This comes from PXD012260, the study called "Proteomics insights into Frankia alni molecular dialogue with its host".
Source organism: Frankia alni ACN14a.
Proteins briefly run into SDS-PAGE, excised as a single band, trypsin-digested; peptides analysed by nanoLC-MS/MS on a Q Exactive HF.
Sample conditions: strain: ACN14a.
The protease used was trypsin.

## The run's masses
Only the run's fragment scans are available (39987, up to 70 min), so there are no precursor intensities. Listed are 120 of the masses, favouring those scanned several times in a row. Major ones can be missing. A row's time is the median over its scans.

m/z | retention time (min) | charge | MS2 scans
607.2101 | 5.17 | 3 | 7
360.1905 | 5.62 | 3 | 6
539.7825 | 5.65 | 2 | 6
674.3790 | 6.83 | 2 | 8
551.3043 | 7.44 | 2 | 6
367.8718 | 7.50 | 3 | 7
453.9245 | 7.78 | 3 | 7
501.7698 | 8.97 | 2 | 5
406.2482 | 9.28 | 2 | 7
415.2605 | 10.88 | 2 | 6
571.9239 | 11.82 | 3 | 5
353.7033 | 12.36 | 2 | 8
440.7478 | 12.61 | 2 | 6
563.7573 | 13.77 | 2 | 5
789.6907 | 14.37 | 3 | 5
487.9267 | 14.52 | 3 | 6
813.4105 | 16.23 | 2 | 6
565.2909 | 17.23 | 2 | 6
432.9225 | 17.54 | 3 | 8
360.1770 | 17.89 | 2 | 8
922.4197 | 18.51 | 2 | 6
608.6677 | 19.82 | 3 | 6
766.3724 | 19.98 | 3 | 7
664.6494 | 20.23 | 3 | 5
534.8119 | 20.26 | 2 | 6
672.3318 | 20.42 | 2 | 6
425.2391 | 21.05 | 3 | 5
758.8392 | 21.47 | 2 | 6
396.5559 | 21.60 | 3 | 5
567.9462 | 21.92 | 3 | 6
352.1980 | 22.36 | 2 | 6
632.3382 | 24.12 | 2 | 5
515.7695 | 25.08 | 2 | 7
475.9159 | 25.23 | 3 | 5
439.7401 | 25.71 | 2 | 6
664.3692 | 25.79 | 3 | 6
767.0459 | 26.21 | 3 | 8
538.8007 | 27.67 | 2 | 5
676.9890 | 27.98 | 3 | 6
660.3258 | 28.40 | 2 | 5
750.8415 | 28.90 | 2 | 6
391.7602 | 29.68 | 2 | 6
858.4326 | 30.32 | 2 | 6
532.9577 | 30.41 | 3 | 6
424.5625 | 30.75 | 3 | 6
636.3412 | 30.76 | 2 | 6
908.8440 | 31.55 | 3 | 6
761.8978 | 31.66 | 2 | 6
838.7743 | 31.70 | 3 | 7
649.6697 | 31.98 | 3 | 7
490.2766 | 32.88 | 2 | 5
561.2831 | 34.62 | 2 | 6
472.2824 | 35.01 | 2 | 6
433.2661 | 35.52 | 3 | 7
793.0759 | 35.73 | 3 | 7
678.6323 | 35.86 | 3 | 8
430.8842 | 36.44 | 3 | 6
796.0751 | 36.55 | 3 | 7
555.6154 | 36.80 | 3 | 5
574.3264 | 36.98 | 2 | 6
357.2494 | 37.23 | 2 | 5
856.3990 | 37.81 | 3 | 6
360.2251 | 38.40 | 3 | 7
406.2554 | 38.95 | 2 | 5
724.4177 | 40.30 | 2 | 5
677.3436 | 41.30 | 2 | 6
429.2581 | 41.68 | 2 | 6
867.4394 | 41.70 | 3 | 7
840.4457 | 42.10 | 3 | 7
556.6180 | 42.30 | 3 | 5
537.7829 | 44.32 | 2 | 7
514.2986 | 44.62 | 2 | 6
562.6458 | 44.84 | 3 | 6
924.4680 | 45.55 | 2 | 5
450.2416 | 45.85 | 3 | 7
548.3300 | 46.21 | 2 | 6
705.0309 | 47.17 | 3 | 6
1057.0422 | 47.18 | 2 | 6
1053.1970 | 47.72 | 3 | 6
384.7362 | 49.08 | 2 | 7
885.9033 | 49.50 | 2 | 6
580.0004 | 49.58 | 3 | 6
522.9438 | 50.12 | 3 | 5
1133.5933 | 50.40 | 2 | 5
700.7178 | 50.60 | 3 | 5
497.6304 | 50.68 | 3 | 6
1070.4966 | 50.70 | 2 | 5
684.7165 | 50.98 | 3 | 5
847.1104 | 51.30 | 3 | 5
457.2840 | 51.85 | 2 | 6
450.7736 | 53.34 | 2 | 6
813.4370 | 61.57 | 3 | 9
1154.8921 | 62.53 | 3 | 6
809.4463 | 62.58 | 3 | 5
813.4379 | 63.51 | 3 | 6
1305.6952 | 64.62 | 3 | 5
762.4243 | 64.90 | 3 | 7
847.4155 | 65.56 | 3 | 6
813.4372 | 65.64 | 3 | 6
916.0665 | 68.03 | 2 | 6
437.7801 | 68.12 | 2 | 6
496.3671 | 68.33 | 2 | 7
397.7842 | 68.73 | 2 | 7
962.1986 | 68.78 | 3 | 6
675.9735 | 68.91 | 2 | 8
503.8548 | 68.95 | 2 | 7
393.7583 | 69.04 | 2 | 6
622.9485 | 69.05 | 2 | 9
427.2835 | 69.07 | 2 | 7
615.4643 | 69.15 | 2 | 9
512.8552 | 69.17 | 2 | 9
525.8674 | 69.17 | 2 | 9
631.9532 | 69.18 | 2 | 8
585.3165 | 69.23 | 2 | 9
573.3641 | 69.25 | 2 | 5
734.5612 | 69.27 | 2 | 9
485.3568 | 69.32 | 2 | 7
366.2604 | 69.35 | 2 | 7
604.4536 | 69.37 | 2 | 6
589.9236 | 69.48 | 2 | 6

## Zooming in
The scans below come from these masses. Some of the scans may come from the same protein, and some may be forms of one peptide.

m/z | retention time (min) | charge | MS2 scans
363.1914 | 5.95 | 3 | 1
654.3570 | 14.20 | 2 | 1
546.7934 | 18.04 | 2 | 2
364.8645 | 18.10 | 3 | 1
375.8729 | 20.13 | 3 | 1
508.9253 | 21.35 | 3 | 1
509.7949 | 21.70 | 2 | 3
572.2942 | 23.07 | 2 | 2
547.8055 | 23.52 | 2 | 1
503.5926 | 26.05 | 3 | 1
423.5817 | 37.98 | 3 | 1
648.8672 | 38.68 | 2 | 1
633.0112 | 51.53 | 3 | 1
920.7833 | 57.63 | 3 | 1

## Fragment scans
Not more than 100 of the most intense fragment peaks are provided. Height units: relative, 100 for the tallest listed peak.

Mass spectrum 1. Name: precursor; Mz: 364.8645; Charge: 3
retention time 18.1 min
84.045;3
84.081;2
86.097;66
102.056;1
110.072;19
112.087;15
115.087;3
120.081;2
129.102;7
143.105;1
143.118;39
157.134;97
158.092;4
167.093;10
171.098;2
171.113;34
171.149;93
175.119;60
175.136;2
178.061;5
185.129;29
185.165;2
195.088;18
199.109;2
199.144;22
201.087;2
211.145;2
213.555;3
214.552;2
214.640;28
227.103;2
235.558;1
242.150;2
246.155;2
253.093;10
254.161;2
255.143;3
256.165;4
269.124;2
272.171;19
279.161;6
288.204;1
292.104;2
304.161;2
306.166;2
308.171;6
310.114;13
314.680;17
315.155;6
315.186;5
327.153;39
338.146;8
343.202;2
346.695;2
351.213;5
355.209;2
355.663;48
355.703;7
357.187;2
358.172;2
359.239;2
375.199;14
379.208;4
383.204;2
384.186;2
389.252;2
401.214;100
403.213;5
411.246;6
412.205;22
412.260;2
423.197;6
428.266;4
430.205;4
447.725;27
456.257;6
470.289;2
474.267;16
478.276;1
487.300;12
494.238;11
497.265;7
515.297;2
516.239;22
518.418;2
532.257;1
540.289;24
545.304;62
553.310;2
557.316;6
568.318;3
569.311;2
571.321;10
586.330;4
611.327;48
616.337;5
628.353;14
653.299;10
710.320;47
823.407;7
What each peak is:
* 175.119 = y1
* 304.161 = y2
* 401.214 = y3
* 516.239 = y4
* 653.299 = y5
* 327.153 = y5(2+)
* 710.320 = y6
* 355.663 = y6(2+)
* 823.407 = y7
* 412.205 = y7(2+)
* 447.725 = y8(2+)
* 199.144 = b2
* 158.092 = y1-NH3
* 383.204 = y3-H2O
* 384.186 = y3-NH3
* 171.149 = a2
* 143.118 = internal-VA-CO
* 157.134 = internal-AL-CO
* 167.093 = internal-GH-CO
* 171.113 = internal-VA
* 185.129 = internal-AL
* 195.088 = internal-GH
* 199.109 = internal-PE-CO
* 227.103 = internal-PE
* 242.150 = internal-ALG
* 253.093 = internal-HD
* 308.171 = internal-LGH
* 310.114 = internal-GHD
* 379.208 = internal-ALGH
* 423.197 = internal-LGHD
* 84.045 = imm E-H2O
* 86.097 = imm L/I
* 102.056 = imm E
* 110.072 = imm H
* 112.087 = imm R-NH3
Proposed peptide: VVALGHDPER
Estimated probability: 0.99

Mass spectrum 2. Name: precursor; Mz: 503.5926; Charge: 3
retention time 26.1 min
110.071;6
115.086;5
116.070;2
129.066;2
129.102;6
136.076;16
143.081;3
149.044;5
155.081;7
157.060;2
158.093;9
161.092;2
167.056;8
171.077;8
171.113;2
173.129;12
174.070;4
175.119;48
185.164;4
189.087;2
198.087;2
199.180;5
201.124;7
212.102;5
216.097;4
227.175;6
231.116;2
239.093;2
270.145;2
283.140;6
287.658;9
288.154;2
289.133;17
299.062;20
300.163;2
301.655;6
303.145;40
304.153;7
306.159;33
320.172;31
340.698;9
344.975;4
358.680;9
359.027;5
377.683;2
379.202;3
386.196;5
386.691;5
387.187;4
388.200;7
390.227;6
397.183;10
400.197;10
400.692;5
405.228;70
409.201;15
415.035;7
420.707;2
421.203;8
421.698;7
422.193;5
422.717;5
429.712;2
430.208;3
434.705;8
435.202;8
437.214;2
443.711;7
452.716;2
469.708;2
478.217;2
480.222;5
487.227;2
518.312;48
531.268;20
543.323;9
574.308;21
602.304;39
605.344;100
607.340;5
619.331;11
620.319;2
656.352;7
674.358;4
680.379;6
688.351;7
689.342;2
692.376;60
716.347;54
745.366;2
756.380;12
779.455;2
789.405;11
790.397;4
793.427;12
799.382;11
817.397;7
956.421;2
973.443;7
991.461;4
What each peak is:
* 175.119 = y1
* 306.159 = y2
* 405.228 = y3
* 518.312 = y4
* 605.344 = y5
* 692.376 = y6
* 793.427 = y7
* 320.172 = b2
* 531.268 = b5
* 602.304 = b6
* 301.655 = b6(2+)
* 716.347 = b7
* 358.680 = b7(2+)
* 817.397 = b8
* 409.201 = b8(2+)
* 452.716 = b9(2+)
* 991.461 = b10
* 158.093 = y1-NH3
* 289.133 = y2-NH3
* 388.200 = y3-NH3
* 303.145 = b2-NH3
* 400.197 = b3-NH3
* 799.382 = b8-H2O
* 400.692 = b8-NH3(2+)
* 443.711 = b9-H2O(2+)
* 973.443 = b10-H2O
* 487.227 = b10-H2O(2+)
* 574.308 = a6
* 688.351 = a7
* 789.405 = a8
* 129.066 = internal-GA
* 155.081 = internal-PG
* 161.092 = internal-TS-CO
* 171.077 = internal-TS-H2O
* 173.129 = internal-SL-CO
* 189.087 = internal-TS
* 198.087 = internal-NT-H2O
* 201.124 = internal-SL
* 212.102 = internal-PGG
* 216.097 = internal-NT
* 231.116 = internal-VM
* 270.145 = internal-SSL-H2O
* 283.140 = internal-PGGA
* 288.154 = internal-SSL
* 397.183 = internal-PGGAN
* 136.076 = imm Y
Proposed peptide: YRPGGANTSSLVMR
Estimated probability: 0.99

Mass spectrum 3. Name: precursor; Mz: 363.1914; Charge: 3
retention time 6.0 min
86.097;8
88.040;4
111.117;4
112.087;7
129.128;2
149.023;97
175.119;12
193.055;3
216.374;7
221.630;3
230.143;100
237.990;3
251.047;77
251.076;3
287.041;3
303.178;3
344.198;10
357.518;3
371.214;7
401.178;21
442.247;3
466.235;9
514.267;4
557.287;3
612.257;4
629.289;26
What each peak is:
* 175.119 = y1
* 230.143 = y4(2+)
* 344.198 = y6(2+)
* 466.235 = y8(2+)
* 401.178 = b3
* 514.267 = b4
* 629.289 = b5
* 371.214 = y3-NH3
* 442.247 = y4-NH3
* 221.630 = y4-NH3(2+)
* 612.257 = b5-NH3
* 357.518 = precursor-NH3(3+)
* 86.097 = imm L/I
* 88.040 = imm D
* 112.087 = imm R-NH3
Proposed peptide: REDLDAGRR
Estimated probability: 0.99

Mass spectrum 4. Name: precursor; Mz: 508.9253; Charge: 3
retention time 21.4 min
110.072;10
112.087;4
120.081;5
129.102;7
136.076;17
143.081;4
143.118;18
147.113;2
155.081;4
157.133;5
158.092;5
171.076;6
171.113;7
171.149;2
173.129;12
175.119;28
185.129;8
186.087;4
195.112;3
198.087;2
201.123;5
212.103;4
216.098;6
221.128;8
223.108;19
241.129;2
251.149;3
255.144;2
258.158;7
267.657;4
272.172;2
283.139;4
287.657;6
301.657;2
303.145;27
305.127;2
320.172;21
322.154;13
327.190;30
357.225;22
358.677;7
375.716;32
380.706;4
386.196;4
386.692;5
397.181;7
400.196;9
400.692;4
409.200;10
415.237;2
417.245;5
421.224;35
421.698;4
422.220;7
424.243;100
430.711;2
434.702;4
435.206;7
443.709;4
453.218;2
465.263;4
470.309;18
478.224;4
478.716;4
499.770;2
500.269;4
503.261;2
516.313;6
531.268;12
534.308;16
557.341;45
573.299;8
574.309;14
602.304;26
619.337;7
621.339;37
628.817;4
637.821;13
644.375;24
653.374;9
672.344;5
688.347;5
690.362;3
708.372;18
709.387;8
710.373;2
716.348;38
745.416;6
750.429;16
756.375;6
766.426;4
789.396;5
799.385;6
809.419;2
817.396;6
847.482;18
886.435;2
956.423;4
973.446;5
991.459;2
Relative to scan 2, the neutral mass is about 16.00 Da heavier. The peaks in common include that scan's b6, b6(2+), b7, b7(2+), b8, b8(2+), b10 and y1. Shifted by that mass: that scan's y2 to 322.154, y3 to 421.224, y4 to 534.308, y5 to 621.339, y6 to 708.372.
What each peak is:
* 175.119 = y1
* 322.154 = y2
* 421.224 = y3
* 534.308 = y4
* 267.657 = y4(2+)
* 621.339 = y5
* 708.372 = y6
* 809.419 = y7
* 320.172 = b2
* 531.268 = b5
* 602.304 = b6
* 301.657 = b6(2+)
* 716.348 = b7
* 358.677 = b7(2+)
* 817.396 = b8
* 409.200 = b8(2+)
* 991.459 = b10
* 158.092 = y1-NH3
* 258.158 = y2-CH4SO
* 305.127 = y2-NH3
* 357.225 = y3-CH4SO
* 470.309 = y4-CH4SO
* 557.341 = y5-CH4SO
* 644.375 = y6-CH4SO
* 690.362 = y6-H2O
* 745.416 = y7-CH4SO
* 672.344 = y13-H2O(2+)
* 303.145 = b2-NH3
* 400.196 = b3-NH3
* 799.385 = b8-H2O
* 400.692 = b8-NH3(2+)
* 443.709 = b9-H2O(2+)
* 973.446 = b10-H2O
* 574.309 = a6
* 789.396 = a8
* 186.087 = internal-GGA
* 212.103 = internal-PGG
* 283.139 = internal-PGGA
* 397.181 = internal-PGGAN
* 112.087 = imm R-NH3
* 136.076 = imm Y
Proposed peptide: YRPGGANTSSLVM(+15.99)R
Estimated probability: 0.99

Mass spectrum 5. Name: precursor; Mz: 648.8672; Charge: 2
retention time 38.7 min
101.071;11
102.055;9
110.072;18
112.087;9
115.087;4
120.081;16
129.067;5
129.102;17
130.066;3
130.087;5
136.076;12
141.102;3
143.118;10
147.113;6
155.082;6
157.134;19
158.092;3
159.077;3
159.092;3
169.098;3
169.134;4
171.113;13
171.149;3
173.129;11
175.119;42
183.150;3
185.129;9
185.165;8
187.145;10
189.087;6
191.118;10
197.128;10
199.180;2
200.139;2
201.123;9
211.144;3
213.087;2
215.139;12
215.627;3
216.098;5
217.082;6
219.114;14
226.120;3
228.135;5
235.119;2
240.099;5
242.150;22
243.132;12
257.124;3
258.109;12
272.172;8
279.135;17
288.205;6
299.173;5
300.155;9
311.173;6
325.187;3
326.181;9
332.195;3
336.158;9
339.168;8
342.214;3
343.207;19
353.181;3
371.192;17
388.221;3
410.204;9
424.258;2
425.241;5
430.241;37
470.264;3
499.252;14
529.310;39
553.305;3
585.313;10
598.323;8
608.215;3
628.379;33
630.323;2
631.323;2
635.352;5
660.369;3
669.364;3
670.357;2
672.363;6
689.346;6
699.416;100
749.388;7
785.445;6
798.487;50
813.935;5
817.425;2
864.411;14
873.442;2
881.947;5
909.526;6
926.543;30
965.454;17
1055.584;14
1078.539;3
What each peak is:
* 175.119 = y1
* 343.207 = y3
* 430.241 = y4
* 529.310 = y5
* 628.379 = y6
* 699.416 = y7
* 798.487 = y8
* 926.543 = y9
* 1055.584 = y10
* 129.067 = b2
* 242.150 = b3
* 371.192 = b4
* 499.252 = b5
* 598.323 = b6
* 669.364 = b7
* 158.092 = y1-NH3
* 326.181 = y3-NH3
* 353.181 = b4-H2O
* 101.071 = a2
* 141.102 = internal-PA-CO
* 143.118 = internal-GL-CO
* 169.098 = internal-PA
* 171.113 = internal-GL
* 200.139 = internal-QV-CO
* 215.139 = internal-LE-CO
* 228.135 = internal-QV
* 240.099 = internal-EQ-H2O
* 243.132 = internal-LE
* 258.109 = internal-EQ
* 299.173 = internal-QVA
* 300.155 = internal-GLE
* 470.264 = internal-LEQV
* 102.055 = imm E
* 112.087 = imm R-NH3
Proposed peptide: AGLEQVAVVSPAR
Estimated probability: 0.99

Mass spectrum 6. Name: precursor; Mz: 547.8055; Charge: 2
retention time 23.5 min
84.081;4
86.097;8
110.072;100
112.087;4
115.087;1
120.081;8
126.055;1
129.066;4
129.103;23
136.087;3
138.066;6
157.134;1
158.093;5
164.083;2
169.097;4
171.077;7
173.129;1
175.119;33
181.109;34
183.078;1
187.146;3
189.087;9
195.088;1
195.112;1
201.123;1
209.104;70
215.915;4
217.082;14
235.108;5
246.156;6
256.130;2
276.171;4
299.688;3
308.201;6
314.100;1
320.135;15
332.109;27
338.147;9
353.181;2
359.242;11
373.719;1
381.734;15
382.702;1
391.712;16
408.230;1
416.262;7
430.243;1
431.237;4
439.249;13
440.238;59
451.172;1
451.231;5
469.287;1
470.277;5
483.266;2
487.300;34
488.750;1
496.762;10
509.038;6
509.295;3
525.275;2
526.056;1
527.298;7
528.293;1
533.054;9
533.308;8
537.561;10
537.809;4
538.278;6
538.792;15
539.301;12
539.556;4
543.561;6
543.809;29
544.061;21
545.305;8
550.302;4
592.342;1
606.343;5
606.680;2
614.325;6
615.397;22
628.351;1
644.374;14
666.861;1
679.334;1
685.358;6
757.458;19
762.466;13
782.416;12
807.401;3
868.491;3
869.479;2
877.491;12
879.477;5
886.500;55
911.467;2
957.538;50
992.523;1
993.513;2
What each peak is:
* 175.119 = y1
* 416.262 = y3
* 545.305 = y4
* 644.374 = y5
* 757.458 = y6
* 886.500 = y7
* 957.538 = y8
* 209.104 = b2
* 338.147 = b3
* 451.231 = b4
* 550.302 = b5
* 807.401 = b7
* 158.093 = y1-NH3
* 527.298 = y4-H2O
* 868.491 = y7-H2O
* 869.479 = y7-NH3
* 320.135 = b3-H2O
* 181.109 = a2
* 538.792 = precursor-H2O(2+)
* 86.097 = imm L/I
* 110.072 = imm H
* 112.087 = imm R-NH3
Proposed peptide: HAELVEQIR
Estimated probability: 0.90
Looks chimeric with: TDDFKQLAR (2+), giving b2 217.082, y2 246.156, b3 332.109, y3 359.242, y4 487.300, y5 615.397, y6 762.466, y7 877.491, y8 992.523

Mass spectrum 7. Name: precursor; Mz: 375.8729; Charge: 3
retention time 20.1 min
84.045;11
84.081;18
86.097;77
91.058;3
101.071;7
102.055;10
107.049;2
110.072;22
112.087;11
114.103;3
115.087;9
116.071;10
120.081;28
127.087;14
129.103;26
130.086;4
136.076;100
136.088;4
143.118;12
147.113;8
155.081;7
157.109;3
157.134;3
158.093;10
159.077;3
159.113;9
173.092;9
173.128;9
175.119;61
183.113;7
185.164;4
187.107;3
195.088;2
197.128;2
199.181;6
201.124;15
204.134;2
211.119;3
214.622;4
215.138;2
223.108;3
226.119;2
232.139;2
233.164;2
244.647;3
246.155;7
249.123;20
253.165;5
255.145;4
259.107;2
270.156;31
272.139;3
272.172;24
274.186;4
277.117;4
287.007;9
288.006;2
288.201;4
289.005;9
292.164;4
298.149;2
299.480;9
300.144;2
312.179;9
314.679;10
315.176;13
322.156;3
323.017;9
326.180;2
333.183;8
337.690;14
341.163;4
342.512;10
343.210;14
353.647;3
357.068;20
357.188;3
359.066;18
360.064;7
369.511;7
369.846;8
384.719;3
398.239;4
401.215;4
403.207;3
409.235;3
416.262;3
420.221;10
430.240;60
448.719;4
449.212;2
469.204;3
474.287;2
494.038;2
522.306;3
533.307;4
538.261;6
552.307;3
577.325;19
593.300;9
What each peak is:
* 116.071 = y1
* 272.172 = y2
* 343.210 = y3
* 430.240 = y4
* 593.300 = y5
* 292.164 = b2
* 420.221 = b3
* 533.307 = b4
* 255.145 = y2-NH3
* 326.180 = y3-NH3
* 315.176 = internal-SAR
* 84.045 = imm Q-NH3
* 84.081 = imm K-NH3
* 86.097 = imm L/I
* 101.071 = imm Q
* 112.087 = imm R-NH3
* 136.076 = imm Y
Proposed peptide: YKQLYSARP
Estimated probability: 0.99

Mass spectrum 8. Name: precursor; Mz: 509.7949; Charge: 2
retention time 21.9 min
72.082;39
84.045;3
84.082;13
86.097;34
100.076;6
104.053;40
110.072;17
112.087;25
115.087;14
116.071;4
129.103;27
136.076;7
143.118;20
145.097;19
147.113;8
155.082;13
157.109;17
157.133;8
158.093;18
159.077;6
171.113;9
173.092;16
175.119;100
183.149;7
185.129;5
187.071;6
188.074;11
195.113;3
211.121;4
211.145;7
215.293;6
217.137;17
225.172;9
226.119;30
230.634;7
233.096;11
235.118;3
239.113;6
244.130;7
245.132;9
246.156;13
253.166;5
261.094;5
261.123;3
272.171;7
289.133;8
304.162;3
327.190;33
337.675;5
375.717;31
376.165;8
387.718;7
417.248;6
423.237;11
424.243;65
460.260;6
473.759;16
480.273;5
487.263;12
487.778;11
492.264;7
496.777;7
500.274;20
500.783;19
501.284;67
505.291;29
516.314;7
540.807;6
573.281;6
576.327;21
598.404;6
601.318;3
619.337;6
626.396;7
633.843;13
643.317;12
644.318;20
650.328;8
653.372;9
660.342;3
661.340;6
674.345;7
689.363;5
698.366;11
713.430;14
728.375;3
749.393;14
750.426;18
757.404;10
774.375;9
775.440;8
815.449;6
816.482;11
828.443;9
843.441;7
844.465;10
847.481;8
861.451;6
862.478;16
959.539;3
What each peak is:
* 175.119 = y1
* 492.264 = y4
* 650.328 = y6
* 749.393 = y7
* 862.478 = y8
* 626.396 = b6
* 713.430 = b7
* 844.465 = b8
* 157.109 = y1-H2O
* 158.093 = y1-NH3
* 289.133 = y2-NH3
* 376.165 = y3-NH3
* 423.237 = y8-NH3(2+)
* 253.166 = b2-NH3
* 598.404 = a6
* 500.783 = precursor-H2O(2+)
* 501.284 = precursor-NH3(2+)
* 72.082 = imm V
* 86.097 = imm L/I
* 104.053 = imm M
* 112.087 = imm R-NH3
Proposed peptide: RLVGTVSMR
Estimated probability: 0.99

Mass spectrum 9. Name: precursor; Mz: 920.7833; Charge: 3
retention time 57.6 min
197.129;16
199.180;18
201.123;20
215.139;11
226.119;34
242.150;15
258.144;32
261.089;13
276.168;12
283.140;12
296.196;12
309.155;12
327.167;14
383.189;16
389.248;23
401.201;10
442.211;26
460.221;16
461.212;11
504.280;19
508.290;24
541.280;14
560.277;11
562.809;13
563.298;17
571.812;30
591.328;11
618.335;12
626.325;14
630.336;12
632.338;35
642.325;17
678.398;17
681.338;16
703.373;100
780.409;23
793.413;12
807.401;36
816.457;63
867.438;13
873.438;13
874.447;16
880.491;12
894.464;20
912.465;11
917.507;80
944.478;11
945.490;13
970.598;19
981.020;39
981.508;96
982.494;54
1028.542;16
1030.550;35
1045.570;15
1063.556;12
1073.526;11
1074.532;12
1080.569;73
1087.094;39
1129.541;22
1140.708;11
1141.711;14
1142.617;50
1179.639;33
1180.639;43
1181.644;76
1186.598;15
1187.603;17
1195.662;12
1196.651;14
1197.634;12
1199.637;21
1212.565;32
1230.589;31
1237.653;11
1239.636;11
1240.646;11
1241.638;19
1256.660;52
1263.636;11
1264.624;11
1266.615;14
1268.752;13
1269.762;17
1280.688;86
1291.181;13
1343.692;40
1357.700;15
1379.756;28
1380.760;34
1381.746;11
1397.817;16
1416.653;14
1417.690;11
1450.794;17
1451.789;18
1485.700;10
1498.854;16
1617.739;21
What each peak is: nothing assigned
Proposed peptide: unassigned
A peptide near this m/z would explain some peaks: MEIGLHVSDFTWSGGPQTLAQDLTR (3+), giving b2 261.089, y2 276.168, y3 389.248, y4 504.280, y5 632.338, b6 681.338, y6 703.373, b7 780.409, y7 816.457, b8 867.438, y8 917.507, y9 1045.570, b10 1129.541, y10 1142.617, y11 1199.637, b11 1230.589, y12 1256.660, y13 1343.692, b12 1416.653, b15 1617.739

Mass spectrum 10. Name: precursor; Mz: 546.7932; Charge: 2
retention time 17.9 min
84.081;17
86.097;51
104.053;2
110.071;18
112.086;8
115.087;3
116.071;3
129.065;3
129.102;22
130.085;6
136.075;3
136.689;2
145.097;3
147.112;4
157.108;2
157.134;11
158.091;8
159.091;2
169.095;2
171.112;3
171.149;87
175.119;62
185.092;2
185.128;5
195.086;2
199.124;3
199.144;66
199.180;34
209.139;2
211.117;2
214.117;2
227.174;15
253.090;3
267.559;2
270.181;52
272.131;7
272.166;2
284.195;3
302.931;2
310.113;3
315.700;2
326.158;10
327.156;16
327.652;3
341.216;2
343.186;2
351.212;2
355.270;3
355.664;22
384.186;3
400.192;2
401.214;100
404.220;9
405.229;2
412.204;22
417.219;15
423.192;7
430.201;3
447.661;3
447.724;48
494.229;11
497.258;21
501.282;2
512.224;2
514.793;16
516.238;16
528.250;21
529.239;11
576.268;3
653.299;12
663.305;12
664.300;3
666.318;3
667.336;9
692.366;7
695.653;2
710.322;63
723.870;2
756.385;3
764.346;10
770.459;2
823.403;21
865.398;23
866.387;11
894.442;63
Same neutral mass as scan 1, in a different charge state and at about the same time. Recurring here: that scan's y4, y5, y5(2+), y6, y6(2+), y7, y7(2+) and y8(2+).
What each peak is:
* 175.119 = y1
* 401.214 = y3
* 516.238 = y4
* 653.299 = y5
* 327.156 = y5(2+)
* 710.322 = y6
* 355.664 = y6(2+)
* 823.403 = y7
* 412.204 = y7(2+)
* 894.442 = y8
* 447.724 = y8(2+)
* 497.258 = y9(2+)
* 199.144 = b2
* 270.181 = b3
* 692.366 = b7
* 157.108 = y1-H2O
* 158.091 = y1-NH3
* 384.186 = y3-NH3
* 171.149 = a2
* 157.134 = internal-AL-CO
* 171.112 = internal-VA
* 185.128 = internal-AL
* 195.086 = internal-GH
* 253.090 = internal-HD
* 284.195 = internal-VAL
* 310.113 = internal-GHD
* 341.216 = internal-VALG
* 86.097 = imm L/I
* 110.071 = imm H
* 112.086 = imm R-NH3
Proposed peptide: VVALGHDPER
Estimated probability: 0.99

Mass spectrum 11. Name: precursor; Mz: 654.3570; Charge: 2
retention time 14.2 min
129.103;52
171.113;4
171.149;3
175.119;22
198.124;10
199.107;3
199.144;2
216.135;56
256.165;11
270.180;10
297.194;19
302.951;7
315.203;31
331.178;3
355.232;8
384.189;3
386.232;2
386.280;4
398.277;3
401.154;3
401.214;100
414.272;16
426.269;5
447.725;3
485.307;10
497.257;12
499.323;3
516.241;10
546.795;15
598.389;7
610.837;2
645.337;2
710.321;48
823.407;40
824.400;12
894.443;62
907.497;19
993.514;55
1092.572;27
Against scan 10, the neutral mass is about 215.13 Da heavier. The peaks in common include scan 10's y1, y3, y4, y6, y7, y8, y8(2+) and y9(2+). Moved by the same mass: scan 10's b2 to 414.272 (b4 here), b3 to 485.307 (b5 here), b7 to 907.497 (b9 here).
What each peak is:
* 175.119 = y1
* 401.214 = y3
* 516.241 = y4
* 710.321 = y6
* 823.407 = y7
* 894.443 = y8
* 447.725 = y8(2+)
* 993.514 = y9
* 497.257 = y9(2+)
* 1092.572 = y10
* 546.795 = y10(2+)
* 610.837 = y11(2+)
* 216.135 = b2
* 315.203 = b3
* 414.272 = b4
* 485.307 = b5
* 598.389 = b6
* 907.497 = b9
* 384.189 = y3-NH3
* 198.124 = b2-H2O
* 199.107 = b2-NH3
* 297.194 = b3-H2O
* 171.113 = internal-VA
* 171.149 = internal-VV-CO
* 199.144 = internal-VV
* 270.180 = internal-VVA
* 398.277 = internal-KVVA
Proposed peptide: SKVVALGHDPER
Estimated probability: 0.99

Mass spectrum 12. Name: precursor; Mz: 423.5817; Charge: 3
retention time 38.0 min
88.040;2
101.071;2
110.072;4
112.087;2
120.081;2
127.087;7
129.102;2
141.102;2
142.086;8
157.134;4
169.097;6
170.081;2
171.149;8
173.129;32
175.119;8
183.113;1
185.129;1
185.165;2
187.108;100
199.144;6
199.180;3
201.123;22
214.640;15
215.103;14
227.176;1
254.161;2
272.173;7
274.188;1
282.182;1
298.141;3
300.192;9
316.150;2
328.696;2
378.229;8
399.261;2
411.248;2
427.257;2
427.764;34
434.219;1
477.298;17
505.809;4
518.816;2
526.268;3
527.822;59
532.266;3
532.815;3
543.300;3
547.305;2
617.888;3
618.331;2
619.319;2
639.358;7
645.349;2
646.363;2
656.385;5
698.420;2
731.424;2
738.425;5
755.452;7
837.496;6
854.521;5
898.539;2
What each peak is:
* 175.119 = y1
* 272.173 = y2
* 214.640 = y3(2+)
* 543.300 = y4
* 656.385 = y5
* 328.696 = y5(2+)
* 755.452 = y6
* 378.229 = y6(2+)
* 854.521 = y7
* 427.764 = y7(2+)
* 477.298 = y8(2+)
* 527.822 = y9(2+)
* 215.103 = b2
* 316.150 = b3
* 254.161 = y2-H2O
* 411.248 = y3-NH3
* 526.268 = y4-NH3
* 639.358 = y5-NH3
* 738.425 = y6-NH3
* 837.496 = y7-NH3
* 518.816 = y9-H2O(2+)
* 298.141 = b3-H2O
* 88.040 = a1
* 187.108 = a2
* 171.149 = internal-VV-CO
* 173.129 = internal-VT-CO
* 183.113 = internal-VT-H2O
* 199.144 = internal-VV
* 201.123 = internal-VT
* 282.182 = internal-VTV-H2O
* 300.192 = internal-VTV
* 399.261 = internal-VTVV
* 427.257 = internal-VVLD
* 112.087 = imm R-NH3
Proposed peptide: DVTVVVLDRPR
Estimated probability: 0.99

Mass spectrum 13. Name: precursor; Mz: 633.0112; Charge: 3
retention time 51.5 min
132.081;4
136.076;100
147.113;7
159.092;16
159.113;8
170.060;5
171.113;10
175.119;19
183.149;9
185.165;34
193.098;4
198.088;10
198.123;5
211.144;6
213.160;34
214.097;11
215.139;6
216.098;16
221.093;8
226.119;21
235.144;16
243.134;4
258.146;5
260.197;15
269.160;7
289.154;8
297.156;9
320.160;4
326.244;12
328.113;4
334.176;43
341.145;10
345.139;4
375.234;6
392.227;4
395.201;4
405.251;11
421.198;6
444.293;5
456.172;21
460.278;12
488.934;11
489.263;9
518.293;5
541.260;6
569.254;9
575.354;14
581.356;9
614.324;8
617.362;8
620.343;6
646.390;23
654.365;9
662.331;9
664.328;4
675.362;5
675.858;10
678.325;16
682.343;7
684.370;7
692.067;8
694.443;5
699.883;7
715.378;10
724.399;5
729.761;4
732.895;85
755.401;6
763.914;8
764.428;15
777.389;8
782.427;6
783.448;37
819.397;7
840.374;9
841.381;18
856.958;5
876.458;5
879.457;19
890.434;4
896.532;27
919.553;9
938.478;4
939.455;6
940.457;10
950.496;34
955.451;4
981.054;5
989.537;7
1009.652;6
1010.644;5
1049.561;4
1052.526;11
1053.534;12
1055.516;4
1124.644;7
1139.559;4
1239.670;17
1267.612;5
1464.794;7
What each peak is:
* 175.119 = y1
* 375.234 = y3
* 575.354 = y5
* 646.390 = y6
* 783.448 = y7
* 392.227 = y7(2+)
* 896.532 = y8
* 1124.644 = y10
* 1239.670 = y11
* 620.343 = y11(2+)
* 684.370 = y12(2+)
* 1464.794 = y13
* 732.895 = y13(2+)
* 782.427 = y14(2+)
* 171.113 = b2
* 334.176 = b3
* 675.362 = y12-H2O(2+)
* 675.858 = y12-NH3(2+)
* 320.160 = internal-GYV
* 341.145 = internal-PQD
* 456.172 = internal-PQDD
* 569.254 = internal-PQDDI
* 682.343 = internal-PQDDIL
* 136.076 = imm Y
Proposed peptide: IGYVPQDDILHASLTVR
Estimated probability: 0.99
Looks chimeric with: GASVADFVEITR (2+), giving b3 216.098, y4 518.293, y5 617.362, y6 764.428, y7 879.457, y8 950.496, y9 1049.561

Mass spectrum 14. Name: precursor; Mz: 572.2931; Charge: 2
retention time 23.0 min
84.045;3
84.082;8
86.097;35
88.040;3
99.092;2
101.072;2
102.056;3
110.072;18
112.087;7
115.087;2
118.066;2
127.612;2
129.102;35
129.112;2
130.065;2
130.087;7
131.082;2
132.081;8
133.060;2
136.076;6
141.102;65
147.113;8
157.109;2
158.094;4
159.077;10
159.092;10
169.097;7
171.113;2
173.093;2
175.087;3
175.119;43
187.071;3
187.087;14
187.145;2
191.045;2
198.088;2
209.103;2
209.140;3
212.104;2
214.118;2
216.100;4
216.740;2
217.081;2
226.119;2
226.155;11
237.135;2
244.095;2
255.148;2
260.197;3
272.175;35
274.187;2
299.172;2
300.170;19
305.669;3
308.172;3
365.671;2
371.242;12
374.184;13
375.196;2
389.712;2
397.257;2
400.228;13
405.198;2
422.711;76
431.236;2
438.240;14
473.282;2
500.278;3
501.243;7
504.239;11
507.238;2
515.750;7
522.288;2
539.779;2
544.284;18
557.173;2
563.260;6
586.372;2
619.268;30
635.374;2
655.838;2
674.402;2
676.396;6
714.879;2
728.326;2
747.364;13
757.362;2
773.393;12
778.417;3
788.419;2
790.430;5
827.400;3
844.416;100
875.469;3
What each peak is:
* 175.119 = y1
* 375.196 = y3
* 504.239 = y4
* 619.268 = y5
* 747.364 = y6
* 374.184 = y6(2+)
* 844.416 = y7
* 422.711 = y7(2+)
* 515.750 = y8(2+)
* 300.170 = b2
* 157.109 = y1-H2O
* 158.094 = y1-NH3
* 365.671 = y6-NH3(2+)
* 827.400 = y7-NH3
* 507.238 = y8-NH3(2+)
* 272.175 = a2
* 226.155 = internal-PK
* 84.045 = imm E-H2O
* 84.082 = imm K-NH3
* 86.097 = imm L/I
* 88.040 = imm D
* 102.056 = imm E
* 112.087 = imm R-NH3
* 129.112 = imm R
* 159.092 = imm W
Proposed peptide: LWPKDEAER
Estimated probability: 0.99

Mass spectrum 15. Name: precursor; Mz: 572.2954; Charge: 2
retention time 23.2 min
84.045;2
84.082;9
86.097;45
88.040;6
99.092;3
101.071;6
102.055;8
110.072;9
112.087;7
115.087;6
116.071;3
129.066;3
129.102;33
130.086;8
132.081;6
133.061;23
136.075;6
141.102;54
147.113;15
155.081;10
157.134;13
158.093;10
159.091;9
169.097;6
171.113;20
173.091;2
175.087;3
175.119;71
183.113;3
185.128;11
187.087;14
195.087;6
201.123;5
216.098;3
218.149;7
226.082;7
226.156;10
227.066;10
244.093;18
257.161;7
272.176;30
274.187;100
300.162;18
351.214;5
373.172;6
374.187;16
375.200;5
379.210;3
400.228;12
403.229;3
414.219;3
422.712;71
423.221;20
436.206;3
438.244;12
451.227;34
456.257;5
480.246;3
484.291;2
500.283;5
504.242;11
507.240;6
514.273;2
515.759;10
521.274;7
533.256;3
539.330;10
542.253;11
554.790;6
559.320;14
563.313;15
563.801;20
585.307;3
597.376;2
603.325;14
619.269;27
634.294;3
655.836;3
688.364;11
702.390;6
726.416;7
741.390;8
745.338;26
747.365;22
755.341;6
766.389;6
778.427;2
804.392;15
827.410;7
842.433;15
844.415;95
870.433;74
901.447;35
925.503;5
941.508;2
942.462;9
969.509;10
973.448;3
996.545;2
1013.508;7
Same precursor as scan 14 and at about the same time. Shared peaks include that scan's y1, y3, y4, y5, y6, y6(2+), y7 and y7(2+).
What each peak is:
* 175.119 = y1
* 375.200 = y3
* 504.242 = y4
* 619.269 = y5
* 747.365 = y6
* 374.187 = y6(2+)
* 844.415 = y7
* 422.712 = y7(2+)
* 158.093 = y1-NH3
* 507.240 = y8-NH3(2+)
* 379.210 = b3-H2O
* 272.176 = a2
* 373.172 = internal-KDE
* 84.045 = imm E-H2O
* 84.082 = imm K-NH3
* 86.097 = imm L/I
* 88.040 = imm D
* 102.055 = imm E
* 112.087 = imm R-NH3
* 159.091 = imm W
Proposed peptide: LWPKDEAER
Estimated probability: 0.99

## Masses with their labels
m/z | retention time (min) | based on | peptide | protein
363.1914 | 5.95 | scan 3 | REDLDAGRR | ABC transporter (Q0RI76)
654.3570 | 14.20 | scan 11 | SKVVALGHDPER | glpX
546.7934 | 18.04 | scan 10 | VVALGHDPER | glpX
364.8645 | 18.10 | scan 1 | VVALGHDPER | glpX
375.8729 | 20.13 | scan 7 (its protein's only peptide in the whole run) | YKQLYSARP | GH26 domain-containing protein (Q0RKY7) (rests on one peptide)
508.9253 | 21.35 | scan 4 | YRPGGANTSSLVM(+15.99)R | glpX
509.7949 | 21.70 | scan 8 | RLVGTVSMR | glpX
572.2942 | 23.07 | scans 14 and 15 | LWPKDEAER | glpX
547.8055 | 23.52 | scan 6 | HAELVEQIR | glpX
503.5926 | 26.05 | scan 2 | YRPGGANTSSLVMR | glpX
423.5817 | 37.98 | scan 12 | DVTVVVLDRPR | glpX
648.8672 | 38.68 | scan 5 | AGLEQVAVVSPAR | ABC transporter (Q0RI76)
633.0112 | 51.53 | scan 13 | IGYVPQDDILHASLTVR | ABC transporter (Q0RI76)
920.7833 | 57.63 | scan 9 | not assigned | -

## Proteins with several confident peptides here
- Scans 1, 2, 4, 6, 8, 10, 11, 12, 14 and 15: 7 peptides of Fructose-1,6-bisphosphatase (glpX, Q0RCQ6). These scans cover residues 53-61, 168-187, 244-264 and 295-308 of its 334 residues.
- Scans 3, 5 and 13: 3 peptides of ABC transporter (FRAAL4153, Q0RI76). These scans cover residues 167-175, 455-471 and 854-866 of its 960 residues.